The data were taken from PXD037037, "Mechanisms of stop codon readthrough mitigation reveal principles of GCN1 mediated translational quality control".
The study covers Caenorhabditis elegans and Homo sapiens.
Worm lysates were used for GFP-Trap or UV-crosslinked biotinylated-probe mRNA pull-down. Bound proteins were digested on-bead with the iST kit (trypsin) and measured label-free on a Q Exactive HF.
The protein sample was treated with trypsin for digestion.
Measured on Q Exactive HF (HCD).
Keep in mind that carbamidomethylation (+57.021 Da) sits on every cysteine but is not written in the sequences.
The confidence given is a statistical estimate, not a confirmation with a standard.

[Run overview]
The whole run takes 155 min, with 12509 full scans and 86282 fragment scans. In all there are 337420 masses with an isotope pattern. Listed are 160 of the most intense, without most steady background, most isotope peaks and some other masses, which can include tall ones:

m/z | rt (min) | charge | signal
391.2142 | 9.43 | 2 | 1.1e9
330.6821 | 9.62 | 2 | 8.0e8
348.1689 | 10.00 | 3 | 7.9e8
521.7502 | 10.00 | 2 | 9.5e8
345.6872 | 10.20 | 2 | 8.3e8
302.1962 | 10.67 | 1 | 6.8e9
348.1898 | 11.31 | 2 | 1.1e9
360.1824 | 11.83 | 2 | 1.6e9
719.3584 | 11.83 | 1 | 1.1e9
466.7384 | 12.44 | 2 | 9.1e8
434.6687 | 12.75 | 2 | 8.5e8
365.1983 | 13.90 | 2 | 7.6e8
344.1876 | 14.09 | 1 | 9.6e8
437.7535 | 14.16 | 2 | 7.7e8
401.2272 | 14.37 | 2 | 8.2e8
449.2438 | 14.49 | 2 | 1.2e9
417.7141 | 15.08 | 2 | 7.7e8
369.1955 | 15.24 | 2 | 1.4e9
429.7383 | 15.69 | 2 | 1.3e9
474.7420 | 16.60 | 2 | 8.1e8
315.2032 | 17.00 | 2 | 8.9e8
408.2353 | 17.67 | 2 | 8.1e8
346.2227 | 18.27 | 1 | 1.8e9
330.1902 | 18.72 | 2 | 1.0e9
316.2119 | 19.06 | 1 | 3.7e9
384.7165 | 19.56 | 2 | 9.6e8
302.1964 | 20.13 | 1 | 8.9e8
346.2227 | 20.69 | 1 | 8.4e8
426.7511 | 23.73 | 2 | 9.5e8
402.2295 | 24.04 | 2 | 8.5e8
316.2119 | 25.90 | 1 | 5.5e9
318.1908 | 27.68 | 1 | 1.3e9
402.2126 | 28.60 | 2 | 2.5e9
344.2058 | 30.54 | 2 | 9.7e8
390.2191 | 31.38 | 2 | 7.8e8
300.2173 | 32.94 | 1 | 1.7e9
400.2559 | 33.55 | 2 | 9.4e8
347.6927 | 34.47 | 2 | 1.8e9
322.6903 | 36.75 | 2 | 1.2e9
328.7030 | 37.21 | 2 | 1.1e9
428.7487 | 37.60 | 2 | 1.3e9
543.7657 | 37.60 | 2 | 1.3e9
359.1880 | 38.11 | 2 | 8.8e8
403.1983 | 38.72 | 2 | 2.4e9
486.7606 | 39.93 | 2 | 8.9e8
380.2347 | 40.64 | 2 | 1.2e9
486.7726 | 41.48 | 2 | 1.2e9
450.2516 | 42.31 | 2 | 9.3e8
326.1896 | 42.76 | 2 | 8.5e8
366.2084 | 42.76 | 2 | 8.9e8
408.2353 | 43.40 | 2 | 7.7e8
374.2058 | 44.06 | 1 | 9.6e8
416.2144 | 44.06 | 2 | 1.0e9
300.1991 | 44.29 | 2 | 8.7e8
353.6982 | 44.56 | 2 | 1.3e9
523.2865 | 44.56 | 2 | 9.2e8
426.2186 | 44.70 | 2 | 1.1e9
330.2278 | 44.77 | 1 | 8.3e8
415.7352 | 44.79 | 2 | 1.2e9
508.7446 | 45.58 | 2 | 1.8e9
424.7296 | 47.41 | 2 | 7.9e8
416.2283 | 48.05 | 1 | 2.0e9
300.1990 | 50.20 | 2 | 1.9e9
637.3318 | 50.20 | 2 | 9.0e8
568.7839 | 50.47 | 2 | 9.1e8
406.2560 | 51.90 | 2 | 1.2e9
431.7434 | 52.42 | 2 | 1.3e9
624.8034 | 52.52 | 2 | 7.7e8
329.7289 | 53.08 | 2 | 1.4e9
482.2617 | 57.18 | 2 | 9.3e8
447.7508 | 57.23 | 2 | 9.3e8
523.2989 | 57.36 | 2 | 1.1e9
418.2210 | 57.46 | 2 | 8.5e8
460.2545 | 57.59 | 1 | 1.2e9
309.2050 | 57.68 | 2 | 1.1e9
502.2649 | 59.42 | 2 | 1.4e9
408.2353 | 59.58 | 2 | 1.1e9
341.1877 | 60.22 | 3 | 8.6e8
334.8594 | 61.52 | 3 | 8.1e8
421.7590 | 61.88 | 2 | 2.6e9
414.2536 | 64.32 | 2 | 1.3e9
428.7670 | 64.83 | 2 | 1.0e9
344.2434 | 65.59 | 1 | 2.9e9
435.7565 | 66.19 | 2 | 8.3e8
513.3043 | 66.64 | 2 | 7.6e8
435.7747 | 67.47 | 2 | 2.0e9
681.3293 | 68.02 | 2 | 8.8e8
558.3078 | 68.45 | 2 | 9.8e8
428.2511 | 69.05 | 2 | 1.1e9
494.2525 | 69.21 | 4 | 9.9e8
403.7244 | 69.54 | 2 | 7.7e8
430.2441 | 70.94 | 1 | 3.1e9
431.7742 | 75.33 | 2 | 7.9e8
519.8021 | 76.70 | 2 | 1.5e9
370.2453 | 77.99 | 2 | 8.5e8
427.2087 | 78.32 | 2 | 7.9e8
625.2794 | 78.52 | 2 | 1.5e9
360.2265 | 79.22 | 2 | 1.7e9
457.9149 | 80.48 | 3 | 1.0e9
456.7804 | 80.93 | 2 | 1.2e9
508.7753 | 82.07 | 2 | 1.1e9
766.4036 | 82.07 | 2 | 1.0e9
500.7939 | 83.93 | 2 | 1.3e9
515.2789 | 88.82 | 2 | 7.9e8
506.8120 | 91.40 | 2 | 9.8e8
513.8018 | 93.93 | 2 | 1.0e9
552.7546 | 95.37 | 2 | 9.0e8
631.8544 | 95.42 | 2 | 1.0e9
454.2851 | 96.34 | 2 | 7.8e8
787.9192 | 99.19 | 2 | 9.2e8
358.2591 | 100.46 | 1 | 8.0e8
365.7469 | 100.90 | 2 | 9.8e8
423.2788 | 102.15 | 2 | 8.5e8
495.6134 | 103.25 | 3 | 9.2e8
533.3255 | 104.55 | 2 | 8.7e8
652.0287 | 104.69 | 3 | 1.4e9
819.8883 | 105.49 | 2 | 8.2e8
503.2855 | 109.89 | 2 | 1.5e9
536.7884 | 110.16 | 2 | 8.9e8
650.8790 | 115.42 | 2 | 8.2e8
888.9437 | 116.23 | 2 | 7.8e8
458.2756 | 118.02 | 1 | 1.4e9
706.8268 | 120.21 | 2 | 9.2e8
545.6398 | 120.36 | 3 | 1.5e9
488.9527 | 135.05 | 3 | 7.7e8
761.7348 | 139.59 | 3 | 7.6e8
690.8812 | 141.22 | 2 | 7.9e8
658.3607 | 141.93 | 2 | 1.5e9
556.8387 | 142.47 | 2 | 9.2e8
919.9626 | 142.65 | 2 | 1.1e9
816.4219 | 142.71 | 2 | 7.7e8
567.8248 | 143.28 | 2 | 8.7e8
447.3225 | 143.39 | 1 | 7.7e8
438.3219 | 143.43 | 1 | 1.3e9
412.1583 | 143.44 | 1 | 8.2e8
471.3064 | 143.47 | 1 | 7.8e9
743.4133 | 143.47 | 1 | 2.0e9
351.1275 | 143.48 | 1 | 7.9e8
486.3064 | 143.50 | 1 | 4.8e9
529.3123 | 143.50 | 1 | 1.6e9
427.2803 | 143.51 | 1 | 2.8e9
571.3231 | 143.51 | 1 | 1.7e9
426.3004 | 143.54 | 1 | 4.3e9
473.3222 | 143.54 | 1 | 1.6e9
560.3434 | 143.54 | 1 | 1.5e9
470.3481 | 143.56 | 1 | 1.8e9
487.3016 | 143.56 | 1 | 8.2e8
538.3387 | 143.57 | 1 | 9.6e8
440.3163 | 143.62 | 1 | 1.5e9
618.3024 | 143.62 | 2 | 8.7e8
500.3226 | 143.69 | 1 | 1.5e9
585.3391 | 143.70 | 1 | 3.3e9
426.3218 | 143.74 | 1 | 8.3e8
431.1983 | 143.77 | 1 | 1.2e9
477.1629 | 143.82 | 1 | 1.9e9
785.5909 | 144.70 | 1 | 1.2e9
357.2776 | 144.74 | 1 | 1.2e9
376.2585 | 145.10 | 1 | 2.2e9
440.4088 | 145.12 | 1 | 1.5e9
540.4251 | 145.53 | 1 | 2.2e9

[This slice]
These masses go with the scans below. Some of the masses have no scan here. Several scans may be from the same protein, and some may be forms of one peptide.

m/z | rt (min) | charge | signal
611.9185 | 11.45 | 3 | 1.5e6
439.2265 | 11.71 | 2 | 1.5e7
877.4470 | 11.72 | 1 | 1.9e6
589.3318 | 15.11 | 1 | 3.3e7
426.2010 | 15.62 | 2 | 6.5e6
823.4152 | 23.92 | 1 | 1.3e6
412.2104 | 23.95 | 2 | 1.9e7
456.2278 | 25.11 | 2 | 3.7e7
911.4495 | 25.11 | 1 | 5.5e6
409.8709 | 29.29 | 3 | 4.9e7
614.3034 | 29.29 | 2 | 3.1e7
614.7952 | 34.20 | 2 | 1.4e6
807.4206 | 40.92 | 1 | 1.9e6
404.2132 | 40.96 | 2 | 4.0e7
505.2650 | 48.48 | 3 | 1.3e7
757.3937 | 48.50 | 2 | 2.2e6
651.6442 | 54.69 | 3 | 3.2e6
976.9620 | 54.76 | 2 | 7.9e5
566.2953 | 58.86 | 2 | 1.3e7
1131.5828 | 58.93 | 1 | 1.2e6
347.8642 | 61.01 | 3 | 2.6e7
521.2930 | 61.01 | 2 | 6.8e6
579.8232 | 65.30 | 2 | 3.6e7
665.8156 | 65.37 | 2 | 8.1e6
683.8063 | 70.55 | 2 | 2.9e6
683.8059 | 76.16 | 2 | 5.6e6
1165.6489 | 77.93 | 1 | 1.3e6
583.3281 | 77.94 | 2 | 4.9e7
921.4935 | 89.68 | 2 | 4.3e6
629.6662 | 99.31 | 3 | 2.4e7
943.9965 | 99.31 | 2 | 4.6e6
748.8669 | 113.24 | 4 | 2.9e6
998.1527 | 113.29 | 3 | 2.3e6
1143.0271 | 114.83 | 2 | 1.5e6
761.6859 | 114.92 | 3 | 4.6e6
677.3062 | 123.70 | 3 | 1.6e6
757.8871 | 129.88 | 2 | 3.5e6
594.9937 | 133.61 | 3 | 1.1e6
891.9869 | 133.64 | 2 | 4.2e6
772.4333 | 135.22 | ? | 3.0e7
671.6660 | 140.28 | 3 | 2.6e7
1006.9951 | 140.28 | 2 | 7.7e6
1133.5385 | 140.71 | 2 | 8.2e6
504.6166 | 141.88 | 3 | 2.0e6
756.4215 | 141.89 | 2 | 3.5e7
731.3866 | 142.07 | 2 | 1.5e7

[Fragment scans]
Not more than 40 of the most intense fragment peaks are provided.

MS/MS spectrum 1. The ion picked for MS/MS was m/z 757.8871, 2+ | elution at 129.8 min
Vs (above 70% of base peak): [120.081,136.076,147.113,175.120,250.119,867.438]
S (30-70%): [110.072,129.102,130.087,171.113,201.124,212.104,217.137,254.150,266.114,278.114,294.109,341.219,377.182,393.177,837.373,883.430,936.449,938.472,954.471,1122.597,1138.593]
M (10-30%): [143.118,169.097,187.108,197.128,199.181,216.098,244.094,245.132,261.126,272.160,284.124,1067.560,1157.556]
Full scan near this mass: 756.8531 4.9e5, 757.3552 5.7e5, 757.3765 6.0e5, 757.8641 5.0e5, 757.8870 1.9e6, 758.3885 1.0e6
Possible identities:
  NYVALAP[Oxidation]GEYFVR, probability 0.65
  other, probability 0.35
From: Nicotinic receptor-associated protein 4 (nra-4, H2KYE0), if the peptide is right
Matched peaks: imm F at 120.081, imm Y at 136.076, y1 at 175.120, a2 at 250.119, b2 at 278.114, b3 at 377.182, y7 at 883.430, y8-H2O at 936.449, y8 at 954.471, y9 at 1067.560, y10 at 1138.593

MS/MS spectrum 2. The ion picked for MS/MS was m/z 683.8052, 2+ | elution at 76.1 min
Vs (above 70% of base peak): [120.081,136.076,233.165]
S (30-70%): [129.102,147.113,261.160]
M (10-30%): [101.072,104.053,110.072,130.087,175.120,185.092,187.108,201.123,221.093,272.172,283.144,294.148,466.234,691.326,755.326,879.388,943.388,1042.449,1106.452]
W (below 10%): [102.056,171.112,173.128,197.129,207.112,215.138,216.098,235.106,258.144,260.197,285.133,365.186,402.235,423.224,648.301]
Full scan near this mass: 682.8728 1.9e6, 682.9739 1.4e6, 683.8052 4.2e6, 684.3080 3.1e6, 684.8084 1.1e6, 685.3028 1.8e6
Possible identities:
  LFYGMSSDTAM[Oxidation]K, probability 0.99
From: GMP reductase (gmpr-1, O16294)
Matched peaks: imm M at 104.053, imm F at 120.081, y1-H2O at 129.102, y1-NH3 at 130.087, imm Y at 136.076, y1 at 147.113, internal-YG at 221.093, a2 at 233.165, b2 at 261.160, y2 at 294.148, y3 at 365.186, y4-CH4SO at 402.235, y4 at 466.234, y7-CH4SO at 691.326, y7 at 755.326, y9-CH4SO at 879.388, y9 at 943.388, y10-CH4SO at 1042.449, y10 at 1106.452

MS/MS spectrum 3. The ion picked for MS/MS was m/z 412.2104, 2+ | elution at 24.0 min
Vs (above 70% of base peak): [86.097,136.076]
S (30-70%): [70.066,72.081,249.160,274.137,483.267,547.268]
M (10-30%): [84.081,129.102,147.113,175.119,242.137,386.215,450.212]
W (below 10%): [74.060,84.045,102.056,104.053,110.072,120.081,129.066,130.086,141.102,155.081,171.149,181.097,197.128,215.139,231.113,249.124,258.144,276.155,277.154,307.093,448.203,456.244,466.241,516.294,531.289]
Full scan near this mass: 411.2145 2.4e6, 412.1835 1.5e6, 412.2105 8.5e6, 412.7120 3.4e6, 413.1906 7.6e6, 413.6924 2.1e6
Possible identities:
  IYPGM[Oxidation]AR, probability 0.90
From: Ammonium transporter AmtB-like domain-containing protein (rhr-1, Q22947)
Matched peaks: imm P at 70.066, imm L/I at 86.097, imm M at 104.053, imm Y at 136.076, internal-PG at 155.081, y1 at 175.119, y5-CH4SO++ at 242.137, a2 at 249.160, y5++ at 274.137, b2 at 277.154, y4-CH4SO at 386.215, y4 at 450.212, y5-CH4SO at 483.267, y5 at 547.268

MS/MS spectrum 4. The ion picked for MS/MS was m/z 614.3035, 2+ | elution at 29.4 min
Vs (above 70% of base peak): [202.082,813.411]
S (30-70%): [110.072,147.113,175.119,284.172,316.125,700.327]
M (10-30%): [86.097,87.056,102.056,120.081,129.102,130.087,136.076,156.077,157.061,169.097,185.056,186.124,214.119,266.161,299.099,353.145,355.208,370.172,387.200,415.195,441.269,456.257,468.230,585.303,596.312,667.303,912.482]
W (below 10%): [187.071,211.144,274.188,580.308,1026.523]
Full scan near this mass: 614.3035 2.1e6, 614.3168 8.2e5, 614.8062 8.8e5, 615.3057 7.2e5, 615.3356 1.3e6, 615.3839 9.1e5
Possible identities:
  SNNVLDETAHK, probability 0.99
From: Nicotinic receptor-associated protein 4 (nra-4, H2KYE0)
Matched peaks: imm L/I at 86.097, imm N at 87.056, imm E at 102.056, imm H at 110.072, y1-H2O at 129.102, y1-NH3 at 130.087, y1 at 147.113, b2-NH3 at 185.056, internal-NV-CO at 186.124, b2 at 202.082, internal-NV at 214.119, y2-H2O at 266.161, y2 at 284.172, b3-NH3 at 299.099, b3 at 316.125, y3 at 355.208, a4 at 387.200, b4 at 415.195, y4 at 456.257, y5 at 585.303, y6 at 700.327, y7 at 813.411, y8 at 912.482, y9 at 1026.523

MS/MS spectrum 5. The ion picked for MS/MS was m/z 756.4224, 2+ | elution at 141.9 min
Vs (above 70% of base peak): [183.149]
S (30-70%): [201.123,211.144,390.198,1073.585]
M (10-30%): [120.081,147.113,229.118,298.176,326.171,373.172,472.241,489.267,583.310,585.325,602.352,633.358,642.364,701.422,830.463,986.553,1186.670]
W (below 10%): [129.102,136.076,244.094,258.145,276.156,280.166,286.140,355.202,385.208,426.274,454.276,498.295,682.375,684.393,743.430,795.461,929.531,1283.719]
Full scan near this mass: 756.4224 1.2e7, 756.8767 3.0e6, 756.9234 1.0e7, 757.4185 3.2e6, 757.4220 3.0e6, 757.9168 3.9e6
Possible identities:
  DLPLSGVEVLVNEK, probability 0.99
From: Nicotinic receptor-associated protein 4 (nra-4, H2KYE0)
Matched peaks: y1-H2O at 129.102, y1 at 147.113, internal-LP-CO at 183.149, a2 at 201.123, internal-LP at 211.144, b2 at 229.118, internal-NE at 244.094, y2-H2O at 258.145, y2 at 276.156, internal-GVE at 286.140, a3 at 298.176, b3 at 326.171, y3-NH3 at 373.172, internal-GVEV at 385.208, y3 at 390.198, internal-VLVN at 426.274, y4-NH3 at 472.241, y4 at 489.267, b6 at 583.310, y5-NH3 at 585.325, y5 at 602.352, y12-H2O++ at 633.358, y12++ at 642.364, b7 at 682.375, y6-NH3 at 684.393, y6 at 701.422, y7 at 830.463, y8 at 929.531, y9 at 986.553, y10 at 1073.585, y11 at 1186.670, y12 at 1283.719

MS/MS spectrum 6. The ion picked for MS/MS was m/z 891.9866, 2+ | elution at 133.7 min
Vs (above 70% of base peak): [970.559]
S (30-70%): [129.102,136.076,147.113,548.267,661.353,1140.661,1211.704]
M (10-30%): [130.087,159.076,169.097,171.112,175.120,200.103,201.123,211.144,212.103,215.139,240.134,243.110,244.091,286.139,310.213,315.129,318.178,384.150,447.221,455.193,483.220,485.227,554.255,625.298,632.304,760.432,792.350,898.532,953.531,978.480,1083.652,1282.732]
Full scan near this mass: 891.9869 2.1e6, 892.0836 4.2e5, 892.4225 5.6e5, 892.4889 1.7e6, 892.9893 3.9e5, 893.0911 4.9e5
Possible identities:
  GTVDGAAAGLPLVLTENGK, probability 0.99
From: Nicotinic receptor-associated protein 4 (nra-4, H2KYE0)
Matched peaks: y1-H2O at 129.102, y1-NH3 at 130.087, y1 at 147.113, b2 at 159.076, internal-GL at 171.112, internal-GAA at 200.103, internal-TV at 201.123, internal-LP at 211.144, internal-LT at 215.139, b3-H2O at 240.134, internal-PLV at 310.213, internal-DGAA at 315.129, y3 at 318.178, y4 at 447.221, b6-H2O at 483.220, y5 at 548.267, b7-H2O at 554.255, b8-H2O at 625.298, y6 at 661.353, y7 at 760.432, y9-NH3 at 953.531, y9 at 970.559, y10 at 1083.652, y11 at 1140.661, y12 at 1211.704, y13 at 1282.732

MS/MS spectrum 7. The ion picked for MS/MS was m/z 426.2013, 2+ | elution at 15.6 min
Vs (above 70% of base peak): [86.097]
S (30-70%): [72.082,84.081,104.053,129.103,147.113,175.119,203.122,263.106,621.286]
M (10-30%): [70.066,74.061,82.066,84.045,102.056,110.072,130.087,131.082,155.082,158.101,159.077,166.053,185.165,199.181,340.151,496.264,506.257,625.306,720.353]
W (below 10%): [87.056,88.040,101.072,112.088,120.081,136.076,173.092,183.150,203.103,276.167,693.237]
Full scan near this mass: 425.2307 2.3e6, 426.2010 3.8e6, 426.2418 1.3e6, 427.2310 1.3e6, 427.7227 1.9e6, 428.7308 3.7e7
Possible identities:
  MVDETTR, probability 0.99
From: Glutathione peroxidase (gpx-5, Q93204)
Matched peaks: imm V at 72.082, imm T at 74.061, imm E-H2O at 84.045, imm D at 88.040, imm E at 102.056, imm M at 104.053, imm R-NH3 at 112.088, y1 at 175.119, a2 at 203.122, y2 at 276.167, y4 at 506.257, y5 at 621.286, y6 at 720.353

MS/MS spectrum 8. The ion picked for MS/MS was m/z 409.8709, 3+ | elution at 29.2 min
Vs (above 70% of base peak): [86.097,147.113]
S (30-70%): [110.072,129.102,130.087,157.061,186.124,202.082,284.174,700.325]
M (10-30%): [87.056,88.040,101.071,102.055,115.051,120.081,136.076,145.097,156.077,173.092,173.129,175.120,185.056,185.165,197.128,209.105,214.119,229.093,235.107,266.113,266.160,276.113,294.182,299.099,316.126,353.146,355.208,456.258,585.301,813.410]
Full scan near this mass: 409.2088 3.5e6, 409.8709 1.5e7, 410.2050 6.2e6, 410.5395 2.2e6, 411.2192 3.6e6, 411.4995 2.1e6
Same neutral mass as scan 4, at another charge and at about the same time. Shared peaks include that scan's b3, y1, y2, y3, y4, y5, y6 and y7.
Possible identities:
  SNNVLDETAHK, probability 0.99
From: Nicotinic receptor-associated protein 4 (nra-4, H2KYE0)
Matched peaks: imm L/I at 86.097, imm N at 87.056, imm D at 88.040, imm E at 102.055, imm H at 110.072, y1-H2O at 129.102, y1-NH3 at 130.087, internal-TA-CO at 145.097, y1 at 147.113, internal-TA at 173.092, b2-NH3 at 185.056, internal-NV-CO at 186.124, b2 at 202.082, internal-AH at 209.105, internal-NV at 214.119, internal-NN at 229.093, y2-H2O at 266.160, y2 at 284.174, b3-NH3 at 299.099, b3 at 316.126, y3 at 355.208, y4 at 456.258, y5 at 585.301, y6 at 700.325, y7 at 813.410

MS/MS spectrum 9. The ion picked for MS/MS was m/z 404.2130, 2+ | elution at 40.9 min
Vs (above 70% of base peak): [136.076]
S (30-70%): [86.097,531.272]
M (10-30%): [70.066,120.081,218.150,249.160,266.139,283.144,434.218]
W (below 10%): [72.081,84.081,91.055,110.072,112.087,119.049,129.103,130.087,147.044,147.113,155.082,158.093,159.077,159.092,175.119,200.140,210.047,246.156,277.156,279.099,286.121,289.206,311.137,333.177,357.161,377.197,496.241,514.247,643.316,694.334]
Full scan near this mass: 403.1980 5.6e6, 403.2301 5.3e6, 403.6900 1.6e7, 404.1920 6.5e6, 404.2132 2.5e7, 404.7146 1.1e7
Relative to scan 3, this peptide measures about 15.99 Da lighter. The peaks in common include that scan's b2 and y1. Shifted by that mass, divided by the ion's charge: scan 3's y4 to 434.218, y5 to 531.272, y5++ to 266.139.
Possible identities:
  IYPGMAR, probability 0.99
From: Ammonium transporter AmtB-like domain-containing protein (rhr-1, Q22947)
Matched peaks: imm P at 70.066, imm L/I at 86.097, imm R-NH3 at 112.087, imm Y at 136.076, internal-PG at 155.082, y1-NH3 at 158.093, y1 at 175.119, y2 at 246.156, a2 at 249.160, y5++ at 266.139, b2 at 277.156, internal-PGM at 286.121, internal-PGMA at 357.161, y3 at 377.197, y4 at 434.218, y5-NH3 at 514.247, y5 at 531.272, y6 at 694.334

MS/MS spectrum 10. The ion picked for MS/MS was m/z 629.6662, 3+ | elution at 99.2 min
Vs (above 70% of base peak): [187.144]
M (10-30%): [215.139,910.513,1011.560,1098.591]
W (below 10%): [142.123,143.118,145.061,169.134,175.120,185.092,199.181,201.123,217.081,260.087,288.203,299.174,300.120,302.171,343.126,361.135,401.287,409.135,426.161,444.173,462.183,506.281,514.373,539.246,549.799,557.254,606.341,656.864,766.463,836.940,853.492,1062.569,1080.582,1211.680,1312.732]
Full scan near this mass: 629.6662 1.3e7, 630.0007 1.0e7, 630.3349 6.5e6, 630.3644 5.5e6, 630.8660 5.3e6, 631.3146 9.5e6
Possible identities:
  TISGDTTLSTGSHDLLIR, probability 0.99
From: UBX domain-containing protein (CELE_H40L08.1, O45628)
Matched peaks: internal-SG at 145.061, y1 at 175.120, a2 at 187.144, internal-IS at 201.123, b2 at 215.139, internal-DT at 217.081, internal-SGD at 260.087, y2 at 288.203, b3 at 302.171, internal-SGDT at 361.135, y3 at 401.287, y9++ at 506.281, y4 at 514.373, y10++ at 549.799, b6-H2O at 557.254, y11++ at 606.341, y12++ at 656.864, y6 at 766.463, y16++ at 836.940, y7 at 853.492, y8 at 910.513, y9 at 1011.560, y10-H2O at 1080.582, y10 at 1098.591, y11 at 1211.680, y12 at 1312.732

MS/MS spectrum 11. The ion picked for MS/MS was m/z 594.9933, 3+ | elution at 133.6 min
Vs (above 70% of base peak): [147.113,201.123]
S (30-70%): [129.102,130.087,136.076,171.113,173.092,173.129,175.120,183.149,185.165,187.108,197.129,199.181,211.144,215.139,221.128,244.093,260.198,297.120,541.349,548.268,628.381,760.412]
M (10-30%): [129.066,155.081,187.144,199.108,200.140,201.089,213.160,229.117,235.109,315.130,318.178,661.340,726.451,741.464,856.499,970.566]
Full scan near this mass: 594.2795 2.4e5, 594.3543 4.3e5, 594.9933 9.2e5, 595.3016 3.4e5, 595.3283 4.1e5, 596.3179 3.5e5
Same neutral mass as scan 6, in a different charge state and at about the same time. Recurring here: scan 6's y1, y3, y5, y6 and y9.
Possible identities:
  GTVDGAAAGLPLVLTENGK, probability 0.90
From: Nicotinic receptor-associated protein 4 (nra-4, H2KYE0)
Matched peaks: y1-H2O at 129.102, y1-NH3 at 130.087, y1 at 147.113, y2-NH3 at 187.108, internal-DGA at 244.093, internal-DGAA at 315.130, y3 at 318.178, y5 at 548.268, y6 at 661.340, y7 at 760.412, y9 at 970.566

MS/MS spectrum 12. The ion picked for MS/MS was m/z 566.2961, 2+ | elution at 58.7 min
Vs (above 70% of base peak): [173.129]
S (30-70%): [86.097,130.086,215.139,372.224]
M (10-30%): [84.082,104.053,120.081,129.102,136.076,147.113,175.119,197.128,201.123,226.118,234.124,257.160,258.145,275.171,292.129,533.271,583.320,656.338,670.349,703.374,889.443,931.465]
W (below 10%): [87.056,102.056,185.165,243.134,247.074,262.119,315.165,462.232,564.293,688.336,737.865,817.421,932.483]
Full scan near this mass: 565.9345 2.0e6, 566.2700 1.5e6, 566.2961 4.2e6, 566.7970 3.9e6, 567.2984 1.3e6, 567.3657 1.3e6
Possible identities:
  SINFSPNPQK, probability 0.99
From: Nicotinic receptor-associated protein 4 (nra-4, H2KYE0)
Matched peaks: imm K-NH3 at 84.082, imm L/I at 86.097, imm N at 87.056, imm F at 120.081, y1-H2O at 129.102, y1-NH3 at 130.086, y1 at 147.113, a2 at 173.129, b2 at 201.123, internal-PQ at 226.118, internal-NF-CO at 234.124, y2-H2O at 257.160, y2-NH3 at 258.145, internal-NF at 262.119, y2 at 275.171, b3 at 315.165, y3 at 372.224, b4 at 462.232, y5 at 583.320, y6 at 670.349, y7 at 817.421, y8 at 931.465

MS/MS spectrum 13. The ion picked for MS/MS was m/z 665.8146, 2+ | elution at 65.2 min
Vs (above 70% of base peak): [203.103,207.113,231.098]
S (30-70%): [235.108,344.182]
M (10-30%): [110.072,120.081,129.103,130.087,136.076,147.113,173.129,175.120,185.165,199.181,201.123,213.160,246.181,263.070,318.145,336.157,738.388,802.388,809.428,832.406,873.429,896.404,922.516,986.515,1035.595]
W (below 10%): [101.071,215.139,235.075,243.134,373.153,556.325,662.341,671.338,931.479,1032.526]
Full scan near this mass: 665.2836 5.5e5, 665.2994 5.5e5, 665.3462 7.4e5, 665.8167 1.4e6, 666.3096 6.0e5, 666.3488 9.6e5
Possible identities:
  SFTVSM[Oxidation]TAEDVK, probability 0.99
From: Nicotinic receptor-associated protein 4 (nra-4, H2KYE0)
Matched peaks: imm F at 120.081, y1-H2O at 129.103, y1-NH3 at 130.087, y1 at 147.113, a2 at 207.113, b2 at 235.108, y2 at 246.181, b3-H2O at 318.145, b3 at 336.157, y3-NH3 at 344.182, y6 at 662.341, y8-CH4SO at 832.406, y8 at 896.404, y9-CH4SO at 931.479, y10-CH4SO at 1032.526

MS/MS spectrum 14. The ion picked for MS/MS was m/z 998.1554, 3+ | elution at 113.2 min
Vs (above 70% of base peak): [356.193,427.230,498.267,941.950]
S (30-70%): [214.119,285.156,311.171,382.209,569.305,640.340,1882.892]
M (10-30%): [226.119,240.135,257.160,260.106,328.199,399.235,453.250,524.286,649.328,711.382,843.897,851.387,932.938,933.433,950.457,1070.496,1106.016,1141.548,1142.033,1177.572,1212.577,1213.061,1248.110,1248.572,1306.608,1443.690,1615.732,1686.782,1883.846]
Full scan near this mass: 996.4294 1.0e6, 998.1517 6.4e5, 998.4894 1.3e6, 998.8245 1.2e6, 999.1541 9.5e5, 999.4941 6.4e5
Possible identities:
  AAAAAAAAAAAAAADPVAGDHENIVSDSTQASR, probability 0.99
From: RRM domain-containing protein (CELE_H05C05.1, H2L0A8)
Matched peaks: b3 at 214.119, a4 at 257.160, b4 at 285.156, a5 at 328.199, b5 at 356.193, a6 at 399.235, b6 at 427.230, b7 at 498.267, b8 at 569.305, b9 at 640.340, y6 at 649.328, b10 at 711.382, y8 at 851.387, y18-H2O++ at 932.938, y9-NH3 at 933.433, y18++ at 941.950, y9 at 950.457, y21++ at 1070.496, y22++ at 1106.016, y23++ at 1141.548, y11 at 1177.572, y25++ at 1212.577, y12 at 1306.608, y13 at 1443.690, y15 at 1615.732, y16 at 1686.782, y18 at 1882.892

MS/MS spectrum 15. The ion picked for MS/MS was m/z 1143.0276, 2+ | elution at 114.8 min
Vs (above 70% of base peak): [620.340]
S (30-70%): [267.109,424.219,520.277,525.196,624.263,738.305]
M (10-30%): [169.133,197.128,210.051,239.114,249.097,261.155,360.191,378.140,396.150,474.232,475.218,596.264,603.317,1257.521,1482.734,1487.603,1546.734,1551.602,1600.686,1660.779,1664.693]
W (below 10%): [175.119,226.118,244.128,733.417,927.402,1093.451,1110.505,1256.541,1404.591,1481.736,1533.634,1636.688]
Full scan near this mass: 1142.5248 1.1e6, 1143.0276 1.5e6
Possible identities:
  HEEEVNPSN[Deamidated]GYFM[Oxidation]IPVYNK via the M+1 peak, probability 0.90
From: Nicotinic receptor-associated protein 4 (nra-4, H2KYE0)
Matched peaks: internal-PV-CO at 169.133, internal-PV at 197.128, a2 at 239.114, y2-NH3 at 244.128, b2-H2O at 249.097, y2 at 261.155, b2 at 267.109, internal-PVY at 360.191, b3-H2O at 378.140, b3 at 396.150, y3 at 424.219, internal-PVYN at 474.232, b4 at 525.196, a5 at 596.264, y5-NH3 at 603.317, y5 at 620.340, b5 at 624.263, y6 at 733.417, b6 at 738.305, b11 at 1257.521, b12 at 1404.591, y13-CH4SO at 1482.734, b13-CH4SO at 1487.603, y13 at 1546.734, b13 at 1551.602, b14-CH4SO at 1600.686, a14 at 1636.688, y14 at 1660.779, b14 at 1664.693

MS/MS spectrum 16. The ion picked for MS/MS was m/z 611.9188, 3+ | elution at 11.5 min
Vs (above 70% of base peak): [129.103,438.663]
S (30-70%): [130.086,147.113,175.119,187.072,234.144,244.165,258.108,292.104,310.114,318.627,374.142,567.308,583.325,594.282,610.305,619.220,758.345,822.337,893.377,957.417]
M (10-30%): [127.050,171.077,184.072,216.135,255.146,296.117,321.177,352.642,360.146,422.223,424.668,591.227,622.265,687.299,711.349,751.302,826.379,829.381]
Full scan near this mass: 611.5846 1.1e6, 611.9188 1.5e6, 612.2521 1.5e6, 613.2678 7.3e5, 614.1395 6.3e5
Possible identities:
  GDHGDHQEMDTSTTSSK via the M+1 peak, probability 0.99
From: RRM domain-containing protein (CELE_H05C05.1, H2L0A8)
Matched peaks: y1-H2O at 129.103, y1-NH3 at 130.086, y1 at 147.113, b4++ at 184.072, y2-H2O at 216.135, y2 at 234.144, internal-QE at 258.108, b3-H2O at 292.104, b3 at 310.114, y3 at 321.177, b7++ at 374.142, y4 at 422.223, b8++ at 438.663, a6 at 591.227, y6 at 610.305, b6 at 619.220, y7 at 711.349, y15-NH3++ at 822.337, y8 at 826.379, y9 at 957.417

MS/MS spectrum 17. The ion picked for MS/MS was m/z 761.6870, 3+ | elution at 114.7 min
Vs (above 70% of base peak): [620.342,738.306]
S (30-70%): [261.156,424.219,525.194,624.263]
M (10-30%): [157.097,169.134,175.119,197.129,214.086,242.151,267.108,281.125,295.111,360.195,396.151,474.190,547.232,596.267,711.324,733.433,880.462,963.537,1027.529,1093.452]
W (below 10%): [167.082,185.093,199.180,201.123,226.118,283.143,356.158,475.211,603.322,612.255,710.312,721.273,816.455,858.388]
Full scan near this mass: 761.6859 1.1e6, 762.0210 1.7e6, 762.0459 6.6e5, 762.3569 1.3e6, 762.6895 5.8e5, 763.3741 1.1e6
Possible identities:
  HEEEVNPSNGYFM[Oxidation]IPVYNK, probability 0.99
From: Nicotinic receptor-associated protein 4 (nra-4, H2KYE0)
Matched peaks: internal-PS-CO at 157.097, internal-PS-H2O at 167.082, internal-PV-CO at 169.134, internal-PS at 185.093, internal-PV at 197.129, y2 at 261.156, b2 at 267.108, internal-FM[Oxidation] at 295.111, internal-PSNG at 356.158, internal-PVY at 360.195, b3 at 396.151, y3 at 424.219, b4 at 525.194, b10++ at 547.232, a5 at 596.267, y5 at 620.342, b5 at 624.263, a6 at 710.312, b6-NH3 at 721.273, b6 at 738.306, y7 at 880.462, y8 at 1027.529, b10 at 1093.452

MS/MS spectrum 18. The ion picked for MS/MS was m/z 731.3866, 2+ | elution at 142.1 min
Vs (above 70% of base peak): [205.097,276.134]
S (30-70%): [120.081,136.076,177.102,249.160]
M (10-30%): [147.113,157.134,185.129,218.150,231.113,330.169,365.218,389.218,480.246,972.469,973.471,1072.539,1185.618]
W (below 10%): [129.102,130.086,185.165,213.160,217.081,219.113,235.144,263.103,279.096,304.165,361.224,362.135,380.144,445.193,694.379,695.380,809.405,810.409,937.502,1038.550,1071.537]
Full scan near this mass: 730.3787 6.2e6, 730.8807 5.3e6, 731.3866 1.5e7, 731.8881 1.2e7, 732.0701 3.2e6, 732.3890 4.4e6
Possible identities:
  YLFTSNFSELIK, probability 0.90
From: UBX domain-containing protein (CELE_H40L08.1, O45628)
Matched peaks: imm F at 120.081, y1-H2O at 129.102, y1-NH3 at 130.086, imm Y at 136.076, y1 at 147.113, a2 at 249.160, y8 at 937.502, y9 at 1038.550, y10 at 1185.618

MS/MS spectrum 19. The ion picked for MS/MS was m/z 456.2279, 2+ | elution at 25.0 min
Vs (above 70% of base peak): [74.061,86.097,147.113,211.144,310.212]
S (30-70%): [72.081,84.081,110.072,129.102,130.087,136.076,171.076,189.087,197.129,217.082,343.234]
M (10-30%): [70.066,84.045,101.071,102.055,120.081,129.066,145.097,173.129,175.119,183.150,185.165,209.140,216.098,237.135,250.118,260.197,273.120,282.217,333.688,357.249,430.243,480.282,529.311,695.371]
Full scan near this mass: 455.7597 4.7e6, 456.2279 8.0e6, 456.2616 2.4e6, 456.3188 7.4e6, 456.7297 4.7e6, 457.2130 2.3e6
Possible identities:
  TDSQGYLK, probability 0.98
From: Nicotinic receptor-associated protein 4 (nra-4, H2KYE0)
Matched peaks: a1 at 74.061, imm Q-NH3 at 84.045, imm K-NH3 at 84.081, imm L/I at 86.097, imm Q at 101.071, y1-H2O at 129.102, y1-NH3 at 130.087, imm Y at 136.076, y1 at 147.113, a2 at 189.087, b2 at 217.082, y2 at 260.197, internal-SQG at 273.120, y4 at 480.282, y6 at 695.371

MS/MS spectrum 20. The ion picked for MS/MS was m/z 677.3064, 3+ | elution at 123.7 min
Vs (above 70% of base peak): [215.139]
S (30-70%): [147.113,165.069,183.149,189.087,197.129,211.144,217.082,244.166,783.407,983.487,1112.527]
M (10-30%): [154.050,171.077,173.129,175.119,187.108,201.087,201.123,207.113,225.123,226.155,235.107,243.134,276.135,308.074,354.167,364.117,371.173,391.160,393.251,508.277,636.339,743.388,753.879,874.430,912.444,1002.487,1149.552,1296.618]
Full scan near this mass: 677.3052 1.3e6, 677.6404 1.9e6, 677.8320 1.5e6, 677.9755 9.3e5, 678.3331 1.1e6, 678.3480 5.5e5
Possible identities:
  SEM[Oxidation]CPLFFQMHQSFPK, probability 0.99
From: UBX domain-containing protein (CELE_H40L08.1, O45628)
Matched peaks: y1 at 147.113, a2 at 189.087, b2 at 217.082, y2-H2O at 226.155, y2 at 244.166, b3 at 364.117, internal-CPL at 371.173, y6 at 743.388, y12++ at 753.879, y7 at 874.430, y8 at 1002.487, y9 at 1149.552, y10 at 1296.618
Apparently also in the isolation window: EIEAEFQDFVK, 2+, precursor 677.83. Ions: b2 at 243.134, y3 at 393.251, y4 at 508.277, y5 at 636.339, y6 at 783.407, y7 at 912.444, y8 at 983.487, y9 at 1112.527

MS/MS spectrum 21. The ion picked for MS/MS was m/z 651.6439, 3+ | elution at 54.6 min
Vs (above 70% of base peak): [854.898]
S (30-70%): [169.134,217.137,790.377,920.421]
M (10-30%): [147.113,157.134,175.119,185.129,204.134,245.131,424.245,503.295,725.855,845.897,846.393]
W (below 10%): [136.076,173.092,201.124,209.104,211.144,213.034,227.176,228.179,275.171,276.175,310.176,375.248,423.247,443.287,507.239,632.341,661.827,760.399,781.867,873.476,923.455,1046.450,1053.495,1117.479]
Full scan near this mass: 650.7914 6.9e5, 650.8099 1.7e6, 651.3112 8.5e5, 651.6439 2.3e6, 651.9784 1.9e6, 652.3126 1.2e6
Possible identities:
  LMEEQNREYQESLQR, probability 0.99
From: UBX domain-containing protein (CELE_H40L08.1, O45628)
Matched peaks: imm Y at 136.076, y1 at 175.119, internal-SL at 201.124, a2 at 217.137, b2 at 245.131, y4 at 503.295, y5 at 632.341, y10++ at 661.827, y11++ at 725.855, y6 at 760.399, y12-NH3++ at 781.867, y12++ at 790.377, y13-H2O++ at 845.897, y13-NH3++ at 846.393, y13++ at 854.898, y14++ at 920.421, y7 at 923.455

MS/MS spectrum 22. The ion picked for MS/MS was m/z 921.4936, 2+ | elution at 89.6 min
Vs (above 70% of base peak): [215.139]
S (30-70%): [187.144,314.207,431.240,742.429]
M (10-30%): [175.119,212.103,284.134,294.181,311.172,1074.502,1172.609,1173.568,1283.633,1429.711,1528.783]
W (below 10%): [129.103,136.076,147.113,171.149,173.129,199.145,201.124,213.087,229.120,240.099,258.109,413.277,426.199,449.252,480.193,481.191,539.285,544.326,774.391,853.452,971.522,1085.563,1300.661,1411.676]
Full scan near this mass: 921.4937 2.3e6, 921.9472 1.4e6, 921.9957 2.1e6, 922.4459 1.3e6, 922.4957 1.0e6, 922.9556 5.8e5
Possible identities:
  TLVVEQSNTQPTIHFK, probability 0.99
From: Nicotinic receptor-associated protein 4 (nra-4, H2KYE0)
Matched peaks: y1-H2O at 129.103, y1 at 147.113, internal-VV-CO at 171.149, a2 at 187.144, internal-VV at 199.145, internal-VE-CO at 201.124, b2 at 215.139, internal-VE at 229.120, internal-EQ-H2O at 240.099, internal-EQ at 258.109, y2 at 294.181, b3 at 314.207, b4 at 413.277, y3 at 431.240, internal-PTIH at 449.252, y4 at 544.326, y6 at 742.429, b8-H2O at 853.452, y8 at 971.522, y9 at 1085.563, y10 at 1172.609, y11-NH3 at 1283.633, y11 at 1300.661, y12 at 1429.711, y13 at 1528.783

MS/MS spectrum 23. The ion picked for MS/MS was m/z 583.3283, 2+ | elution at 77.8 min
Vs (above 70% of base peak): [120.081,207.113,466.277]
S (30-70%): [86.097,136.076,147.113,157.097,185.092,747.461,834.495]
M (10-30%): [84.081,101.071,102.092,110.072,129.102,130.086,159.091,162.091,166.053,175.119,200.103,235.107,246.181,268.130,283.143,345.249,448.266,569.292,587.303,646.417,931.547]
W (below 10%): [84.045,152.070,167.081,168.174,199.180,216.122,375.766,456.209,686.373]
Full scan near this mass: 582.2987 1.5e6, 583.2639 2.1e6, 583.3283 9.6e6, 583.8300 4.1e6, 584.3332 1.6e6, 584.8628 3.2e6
Possible identities:
  FSPSTSTIVVK, probability 0.99
From: Nicotinic receptor-associated protein 4 (nra-4, H2KYE0)
Matched peaks: imm K-NH3 at 84.081, imm L/I at 86.097, imm F at 120.081, y1-H2O at 129.102, y1-NH3 at 130.086, y1 at 147.113, internal-SP-CO at 157.097, internal-SP-H2O at 167.081, internal-SP at 185.092, a2 at 207.113, b2 at 235.107, y2 at 246.181, y3 at 345.249, y9++ at 466.277, internal-PSTSTI at 587.303, y6 at 646.417, y7 at 747.461, y8 at 834.495, y9 at 931.547

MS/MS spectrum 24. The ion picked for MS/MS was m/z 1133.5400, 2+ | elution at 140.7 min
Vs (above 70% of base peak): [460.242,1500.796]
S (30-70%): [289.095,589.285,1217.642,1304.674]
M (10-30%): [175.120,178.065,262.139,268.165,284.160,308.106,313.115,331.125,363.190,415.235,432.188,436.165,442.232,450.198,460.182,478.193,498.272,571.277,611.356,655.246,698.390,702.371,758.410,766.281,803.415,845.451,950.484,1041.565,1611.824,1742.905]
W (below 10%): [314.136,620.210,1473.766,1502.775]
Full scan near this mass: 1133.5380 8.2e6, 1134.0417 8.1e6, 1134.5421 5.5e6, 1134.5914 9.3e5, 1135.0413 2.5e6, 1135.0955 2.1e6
Possible identities:
  ADGSFCQPVSPGLFTIEPTDK, probability 0.99
From: Nicotinic receptor-associated protein 4 (nra-4, H2KYE0)
Matched peaks: y2 at 262.139, internal-PGL at 268.165, internal-PVS at 284.160, internal-CQ at 289.095, internal-FC at 308.106, b4-H2O at 313.115, internal-PTD at 314.136, b4 at 331.125, y3 at 363.190, internal-PGLF at 415.235, internal-FCQ at 436.165, y4-H2O at 442.232, a5 at 450.198, b5-H2O at 460.182, y4 at 460.242, b5 at 478.193, y5-H2O at 571.277, y5 at 589.285, b6-H2O at 620.210, y6 at 702.371, b7 at 766.281, y7 at 803.415, y8 at 950.484, y11 at 1217.642, y12 at 1304.674, y14 at 1500.796, y15-NH3 at 1611.824

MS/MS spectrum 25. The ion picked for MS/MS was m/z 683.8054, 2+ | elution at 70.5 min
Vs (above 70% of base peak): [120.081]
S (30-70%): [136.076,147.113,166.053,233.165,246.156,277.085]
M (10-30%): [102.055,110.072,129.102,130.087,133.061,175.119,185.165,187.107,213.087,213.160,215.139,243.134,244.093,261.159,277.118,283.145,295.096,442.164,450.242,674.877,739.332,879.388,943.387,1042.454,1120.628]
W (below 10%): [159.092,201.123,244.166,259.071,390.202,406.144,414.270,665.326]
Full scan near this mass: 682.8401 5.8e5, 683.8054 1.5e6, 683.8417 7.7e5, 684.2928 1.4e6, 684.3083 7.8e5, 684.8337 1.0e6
The same precursor as scan 2, but 6 min earlier. A modification may sit on another residue here, which would move the fragments between the two sites. Shared peaks include scan 2's b2, y1 and y9.
Possible identities:
  LFYGM[Oxidation]SSDTAMK, probability 0.90
From: GMP reductase (gmpr-1, O16294)
Matched peaks: imm F at 120.081, y1-H2O at 129.102, y1-NH3 at 130.087, imm Y at 136.076, y1 at 147.113, a2 at 233.165, b2 at 261.159, y4 at 450.242, y7 at 739.332, y9-CH4SO at 879.388, y9 at 943.387, y10-CH4SO at 1042.454

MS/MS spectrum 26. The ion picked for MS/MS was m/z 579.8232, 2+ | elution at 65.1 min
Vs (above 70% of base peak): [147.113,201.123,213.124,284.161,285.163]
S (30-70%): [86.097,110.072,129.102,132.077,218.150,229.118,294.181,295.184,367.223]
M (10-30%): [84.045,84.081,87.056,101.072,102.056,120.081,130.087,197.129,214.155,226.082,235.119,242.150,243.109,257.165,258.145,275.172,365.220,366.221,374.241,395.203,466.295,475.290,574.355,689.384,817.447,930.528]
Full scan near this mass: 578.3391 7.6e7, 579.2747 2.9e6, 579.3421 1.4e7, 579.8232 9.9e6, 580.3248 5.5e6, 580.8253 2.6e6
Possible identities:
  VEIQDVTVQK, probability 0.99
From: Nicotinic receptor-associated protein 4 (nra-4, H2KYE0)
Matched peaks: imm E-H2O at 84.045, imm K-NH3 at 84.081, imm L/I at 86.097, imm Q at 101.072, imm E at 102.056, y1-H2O at 129.102, y1-NH3 at 130.087, y1 at 147.113, a2 at 201.123, b2 at 229.118, y2-NH3 at 258.145, y2 at 275.172, y3 at 374.241, y4 at 475.290, y5 at 574.355, y6 at 689.384, y7 at 817.447, y8 at 930.528

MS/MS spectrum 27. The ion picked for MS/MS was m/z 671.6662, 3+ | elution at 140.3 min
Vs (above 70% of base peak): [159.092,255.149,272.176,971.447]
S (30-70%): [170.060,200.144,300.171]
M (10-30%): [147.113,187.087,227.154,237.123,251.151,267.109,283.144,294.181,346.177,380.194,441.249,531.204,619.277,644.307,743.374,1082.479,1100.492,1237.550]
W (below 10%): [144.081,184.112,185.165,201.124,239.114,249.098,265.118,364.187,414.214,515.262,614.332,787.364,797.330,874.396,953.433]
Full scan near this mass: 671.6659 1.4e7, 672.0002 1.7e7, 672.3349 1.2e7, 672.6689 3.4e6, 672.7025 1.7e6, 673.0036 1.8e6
Possible identities:
  WLVTYIHEPSGSSDFFK, probability 0.99
From: UBX domain-containing protein (CELE_H40L08.1, O45628)
Matched peaks: y1 at 147.113, imm W at 159.092, internal-VT at 201.124, internal-TY-CO at 237.123, internal-HE-CO at 239.114, internal-HE-H2O at 249.098, internal-IH at 251.151, internal-TY at 265.118, internal-HE at 267.109, a2 at 272.176, y2 at 294.181, b2 at 300.171, internal-VTY-H2O at 346.177, internal-VTY at 364.187, internal-IHE at 380.194, internal-YIH at 414.214, y3 at 441.249, internal-TYIH at 515.262, internal-PSGSSD at 531.204, y11++ at 619.277, y7 at 787.364, y8 at 874.396, y9-H2O at 953.433, y9 at 971.447, y10-H2O at 1082.479, y10 at 1100.492, y11 at 1237.550

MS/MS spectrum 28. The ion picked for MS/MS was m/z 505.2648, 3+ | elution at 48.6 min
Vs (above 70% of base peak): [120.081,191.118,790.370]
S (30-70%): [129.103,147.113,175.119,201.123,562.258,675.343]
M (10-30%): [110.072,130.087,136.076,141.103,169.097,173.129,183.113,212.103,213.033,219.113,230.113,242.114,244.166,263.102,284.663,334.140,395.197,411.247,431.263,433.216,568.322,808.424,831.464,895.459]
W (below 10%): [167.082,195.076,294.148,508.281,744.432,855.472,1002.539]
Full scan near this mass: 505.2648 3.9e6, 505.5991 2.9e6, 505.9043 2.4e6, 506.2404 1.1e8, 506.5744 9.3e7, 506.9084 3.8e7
Possible identities:
  APNTQFSTVHANVK, probability 0.90
From: Nicotinic receptor-associated protein 4 (nra-4, H2KYE0)
Matched peaks: imm H at 110.072, imm F at 120.081, y1-H2O at 129.103, y1-NH3 at 130.087, a2 at 141.103, y1 at 147.113, b2 at 169.097, y5++ at 284.663, y4 at 431.263, y5 at 568.322, y8 at 855.472, y9 at 1002.539
Apparently also in the isolation window: AFDIENGSR, 2+, precursor 504.74. Ions: y1 at 175.119, b2 at 219.113, b3 at 334.140, y4 at 433.216, y5 at 562.258, y6 at 675.343, y7 at 790.370

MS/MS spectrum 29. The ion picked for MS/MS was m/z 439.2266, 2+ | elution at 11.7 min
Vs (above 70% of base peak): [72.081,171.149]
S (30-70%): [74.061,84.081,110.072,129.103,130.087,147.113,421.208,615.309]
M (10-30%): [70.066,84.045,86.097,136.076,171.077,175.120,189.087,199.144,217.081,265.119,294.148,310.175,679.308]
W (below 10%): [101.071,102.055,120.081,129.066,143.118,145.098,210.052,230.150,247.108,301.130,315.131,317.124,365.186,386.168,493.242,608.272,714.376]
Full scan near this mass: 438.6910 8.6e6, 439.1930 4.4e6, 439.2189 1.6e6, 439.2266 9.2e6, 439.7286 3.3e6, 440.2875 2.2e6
Possible identities:
  VVADQAM[Oxidation]K, probability 0.99
From: Nicotinic receptor-associated protein 4 (nra-4, H2KYE0)
Matched peaks: imm V at 72.081, imm Q-NH3 at 84.045, imm K-NH3 at 84.081, imm Q at 101.071, y1-H2O at 129.103, y1-NH3 at 130.087, y1 at 147.113, a2 at 171.149, b2 at 199.144, y2-CH4SO at 230.150, y2 at 294.148, internal-ADQ at 315.131, y3 at 365.186, internal-ADQA at 386.168, y4 at 493.242, y5 at 608.272, y6-CH4SO at 615.309, y6 at 679.308, y7-CH4SO at 714.376

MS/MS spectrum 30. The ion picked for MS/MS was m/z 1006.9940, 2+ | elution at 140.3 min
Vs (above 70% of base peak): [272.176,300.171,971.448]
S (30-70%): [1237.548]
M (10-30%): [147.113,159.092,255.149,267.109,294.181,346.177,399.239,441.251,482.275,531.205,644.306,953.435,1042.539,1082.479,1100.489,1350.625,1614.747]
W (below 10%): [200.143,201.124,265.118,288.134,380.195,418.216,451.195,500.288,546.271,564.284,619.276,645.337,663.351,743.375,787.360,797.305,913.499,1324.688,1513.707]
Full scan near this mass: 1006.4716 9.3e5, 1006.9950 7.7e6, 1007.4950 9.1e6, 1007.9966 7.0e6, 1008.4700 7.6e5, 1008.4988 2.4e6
Same neutral mass as scan 27, at another charge and at about the same time. The peaks in common include scan 27's y1, y2, y3, y7, y9, y10, y11 and y11++.
Possible identities:
  WLVTYIHEPSGSSDFFK, probability 0.99
From: UBX domain-containing protein (CELE_H40L08.1, O45628)
Matched peaks: y1 at 147.113, imm W at 159.092, internal-VT at 201.124, internal-TY at 265.118, internal-HE at 267.109, a2 at 272.176, y2 at 294.181, b2 at 300.171, internal-IHE at 380.195, b3 at 399.239, y3 at 441.251, internal-HEPS at 451.195, b4-H2O at 482.275, b4 at 500.288, internal-PSGSSD at 531.205, y11++ at 619.276, b5-H2O at 645.337, b5 at 663.351, y7 at 787.360, b7 at 913.499, y9-H2O at 953.435, y9 at 971.448, b8 at 1042.539, y10-H2O at 1082.479, y10 at 1100.489, y11 at 1237.548, y12 at 1350.625, y13 at 1513.707, y14 at 1614.747

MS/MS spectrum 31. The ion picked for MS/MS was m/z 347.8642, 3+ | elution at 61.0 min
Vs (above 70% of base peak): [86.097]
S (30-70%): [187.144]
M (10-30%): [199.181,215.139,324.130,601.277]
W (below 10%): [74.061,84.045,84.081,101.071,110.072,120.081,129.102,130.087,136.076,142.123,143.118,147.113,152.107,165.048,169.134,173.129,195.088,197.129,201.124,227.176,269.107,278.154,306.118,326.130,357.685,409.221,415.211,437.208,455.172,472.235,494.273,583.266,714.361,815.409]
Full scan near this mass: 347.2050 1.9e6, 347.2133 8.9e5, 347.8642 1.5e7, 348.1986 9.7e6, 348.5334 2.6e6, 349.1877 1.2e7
Possible identities:
  LLTLEGHMK, probability 0.99
From: Nicotinic receptor-associated protein 4 (nra-4, H2KYE0)
Matched peaks: y1++ at 74.061, imm E-H2O at 84.045, imm K-NH3 at 84.081, imm L/I at 86.097, imm H at 110.072, y1-H2O at 129.102, y1-NH3 at 130.087, y1 at 147.113, internal-LT-CO at 187.144, internal-GH at 195.088, internal-LT-H2O at 197.129, a2 at 199.181, internal-LT at 215.139, b2 at 227.176, internal-HM at 269.107, y2 at 278.154, internal-EGH-H2O at 306.118, internal-EGH at 324.130, internal-GHM at 326.130, y6++ at 357.685, y3 at 415.211, internal-EGHM at 455.172, y4 at 472.235, y5-H2O at 583.266, y5 at 601.277, y6 at 714.361, y7 at 815.409

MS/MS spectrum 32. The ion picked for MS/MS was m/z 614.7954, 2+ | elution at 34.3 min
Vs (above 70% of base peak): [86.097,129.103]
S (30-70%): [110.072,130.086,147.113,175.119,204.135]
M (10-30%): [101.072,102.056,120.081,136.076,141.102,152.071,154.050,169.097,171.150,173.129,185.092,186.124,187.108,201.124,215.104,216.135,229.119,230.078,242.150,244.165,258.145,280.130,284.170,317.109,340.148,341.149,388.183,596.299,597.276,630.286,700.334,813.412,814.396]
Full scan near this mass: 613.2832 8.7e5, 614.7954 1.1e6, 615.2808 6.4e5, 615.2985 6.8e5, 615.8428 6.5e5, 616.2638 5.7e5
Relative to scan 4, the neutral mass is about 0.98 Da heavier. Shared peaks include scan 4's y1, y2, y6 and y7. Shifted by that mass: that scan's b3 to 317.109.
Possible identities:
  SN[Deamidated]NVLDETAHK, probability 0.75
  SNN[Deamidated]VLDETAHK, probability 0.20
The site of the modification is ambiguous.
From: Nicotinic receptor-associated protein 4 (nra-4, H2KYE0)
Matched peaks under the best match: imm L/I at 86.097, imm E at 102.056, imm H at 110.072, y1-H2O at 129.103, y1-NH3 at 130.086, y1 at 147.113, y2 at 284.170, b3 at 317.109, y6 at 700.334, y7 at 813.412

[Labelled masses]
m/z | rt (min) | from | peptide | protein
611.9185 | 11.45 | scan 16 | GDHGDHQEMDTSTTSSK via the M+1 peak | RRM domain-containing protein (H2L0A8)
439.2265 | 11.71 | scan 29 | VVADQAM[Oxidation]K | nra-4
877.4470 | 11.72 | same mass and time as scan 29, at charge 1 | VVADQAM[Oxidation]K | nra-4
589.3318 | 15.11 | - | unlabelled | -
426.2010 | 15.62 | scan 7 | MVDETTR | gpx-5
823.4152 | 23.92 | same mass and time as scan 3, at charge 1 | IYPGM[Oxidation]AR | rhr-1
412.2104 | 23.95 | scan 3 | IYPGM[Oxidation]AR | rhr-1
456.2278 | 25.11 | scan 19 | TDSQGYLK | nra-4
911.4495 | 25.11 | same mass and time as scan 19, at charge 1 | TDSQGYLK | nra-4
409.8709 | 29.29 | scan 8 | SNNVLDETAHK | nra-4
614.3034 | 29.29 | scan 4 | SNNVLDETAHK | nra-4
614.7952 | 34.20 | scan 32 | SN[Deamidated]NVLDETAHK (site uncertain) | nra-4
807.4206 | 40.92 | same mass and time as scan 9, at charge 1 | IYPGMAR | rhr-1
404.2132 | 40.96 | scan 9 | IYPGMAR | rhr-1
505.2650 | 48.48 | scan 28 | APNTQFSTVHANVK | nra-4
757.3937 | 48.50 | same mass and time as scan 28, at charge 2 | APNTQFSTVHANVK | nra-4
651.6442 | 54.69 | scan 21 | LMEEQNREYQESLQR | UBX domain-containing protein (O45628)
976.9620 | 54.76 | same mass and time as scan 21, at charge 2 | LMEEQNREYQESLQR | UBX domain-containing protein (O45628)
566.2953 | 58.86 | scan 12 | SINFSPNPQK | nra-4
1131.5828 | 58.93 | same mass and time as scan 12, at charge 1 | SINFSPNPQK | nra-4
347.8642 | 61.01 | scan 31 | LLTLEGHMK | nra-4
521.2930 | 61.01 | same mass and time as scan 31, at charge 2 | LLTLEGHMK | nra-4
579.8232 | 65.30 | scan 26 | VEIQDVTVQK | nra-4
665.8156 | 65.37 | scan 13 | SFTVSM[Oxidation]TAEDVK | nra-4
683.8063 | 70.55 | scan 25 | LFYGM[Oxidation]SSDTAMK | gmpr-1
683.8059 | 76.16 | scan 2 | LFYGMSSDTAM[Oxidation]K | gmpr-1
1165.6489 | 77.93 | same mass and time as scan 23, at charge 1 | FSPSTSTIVVK | nra-4
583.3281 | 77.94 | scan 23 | FSPSTSTIVVK | nra-4
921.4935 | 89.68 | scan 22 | TLVVEQSNTQPTIHFK | nra-4
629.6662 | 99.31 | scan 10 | TISGDTTLSTGSHDLLIR | UBX domain-containing protein (O45628)
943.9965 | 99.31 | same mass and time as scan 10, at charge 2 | TISGDTTLSTGSHDLLIR | UBX domain-containing protein (O45628)
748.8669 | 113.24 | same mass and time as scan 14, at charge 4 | AAAAAAAAAAAAAADPVAGDHENIVSDSTQASR | RRM domain-containing protein (H2L0A8)
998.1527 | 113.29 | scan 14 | AAAAAAAAAAAAAADPVAGDHENIVSDSTQASR | RRM domain-containing protein (H2L0A8)
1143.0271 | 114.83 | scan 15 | HEEEVNPSN[Deamidated]GYFM[Oxidation]IPVYNK via the M+1 peak | nra-4
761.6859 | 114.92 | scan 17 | HEEEVNPSNGYFM[Oxidation]IPVYNK | nra-4
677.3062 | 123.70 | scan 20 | SEM[Oxidation]CPLFFQMHQSFPK | UBX domain-containing protein (O45628)
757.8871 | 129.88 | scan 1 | NYVALAP[Oxidation]GEYFVR (uncertain) | nra-4, if the peptide is right
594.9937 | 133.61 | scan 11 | GTVDGAAAGLPLVLTENGK | nra-4
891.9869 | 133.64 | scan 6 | GTVDGAAAGLPLVLTENGK | nra-4
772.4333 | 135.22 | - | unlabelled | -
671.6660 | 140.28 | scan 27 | WLVTYIHEPSGSSDFFK | UBX domain-containing protein (O45628)
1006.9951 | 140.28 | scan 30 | WLVTYIHEPSGSSDFFK | UBX domain-containing protein (O45628)
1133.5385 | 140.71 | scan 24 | ADGSFCQPVSPGLFTIEPTDK | nra-4
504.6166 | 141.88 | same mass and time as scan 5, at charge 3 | DLPLSGVEVLVNEK | nra-4
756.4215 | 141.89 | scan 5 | DLPLSGVEVLVNEK | nra-4
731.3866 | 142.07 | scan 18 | YLFTSNFSELIK | UBX domain-containing protein (O45628)

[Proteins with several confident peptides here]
- Scans 4, 5, 6, 8, 11, 12, 13, 15, 17, 19, 22, 23, 24, 26, 28, 29, 31 and 32: 14 peptides of Nicotinic receptor-associated protein 4 (nra-4, H2KYE0). These scans cover residues 44-71, 119-137, 280-289, 316-329, 334-341, 357-370, 374-383, 418-438, 530-545, 822-832, 853-863, 951-962 and 1048-1055 of its 1123 residues. Scan 1 may belong here too.
- Scans 10, 18, 20, 21, 27 and 30: 5 peptides of UBX domain-containing protein (CELE_H40L08.1, O45628). These scans cover residues 165-193, 282-296, 338-355 and 381-396 of its 444 residues.
- Scans 14 and 16: 2 peptides of RRM domain-containing protein (CELE_H05C05.1, H2L0A8). These scans cover residues 458-490 and 671-687 of its 903 residues.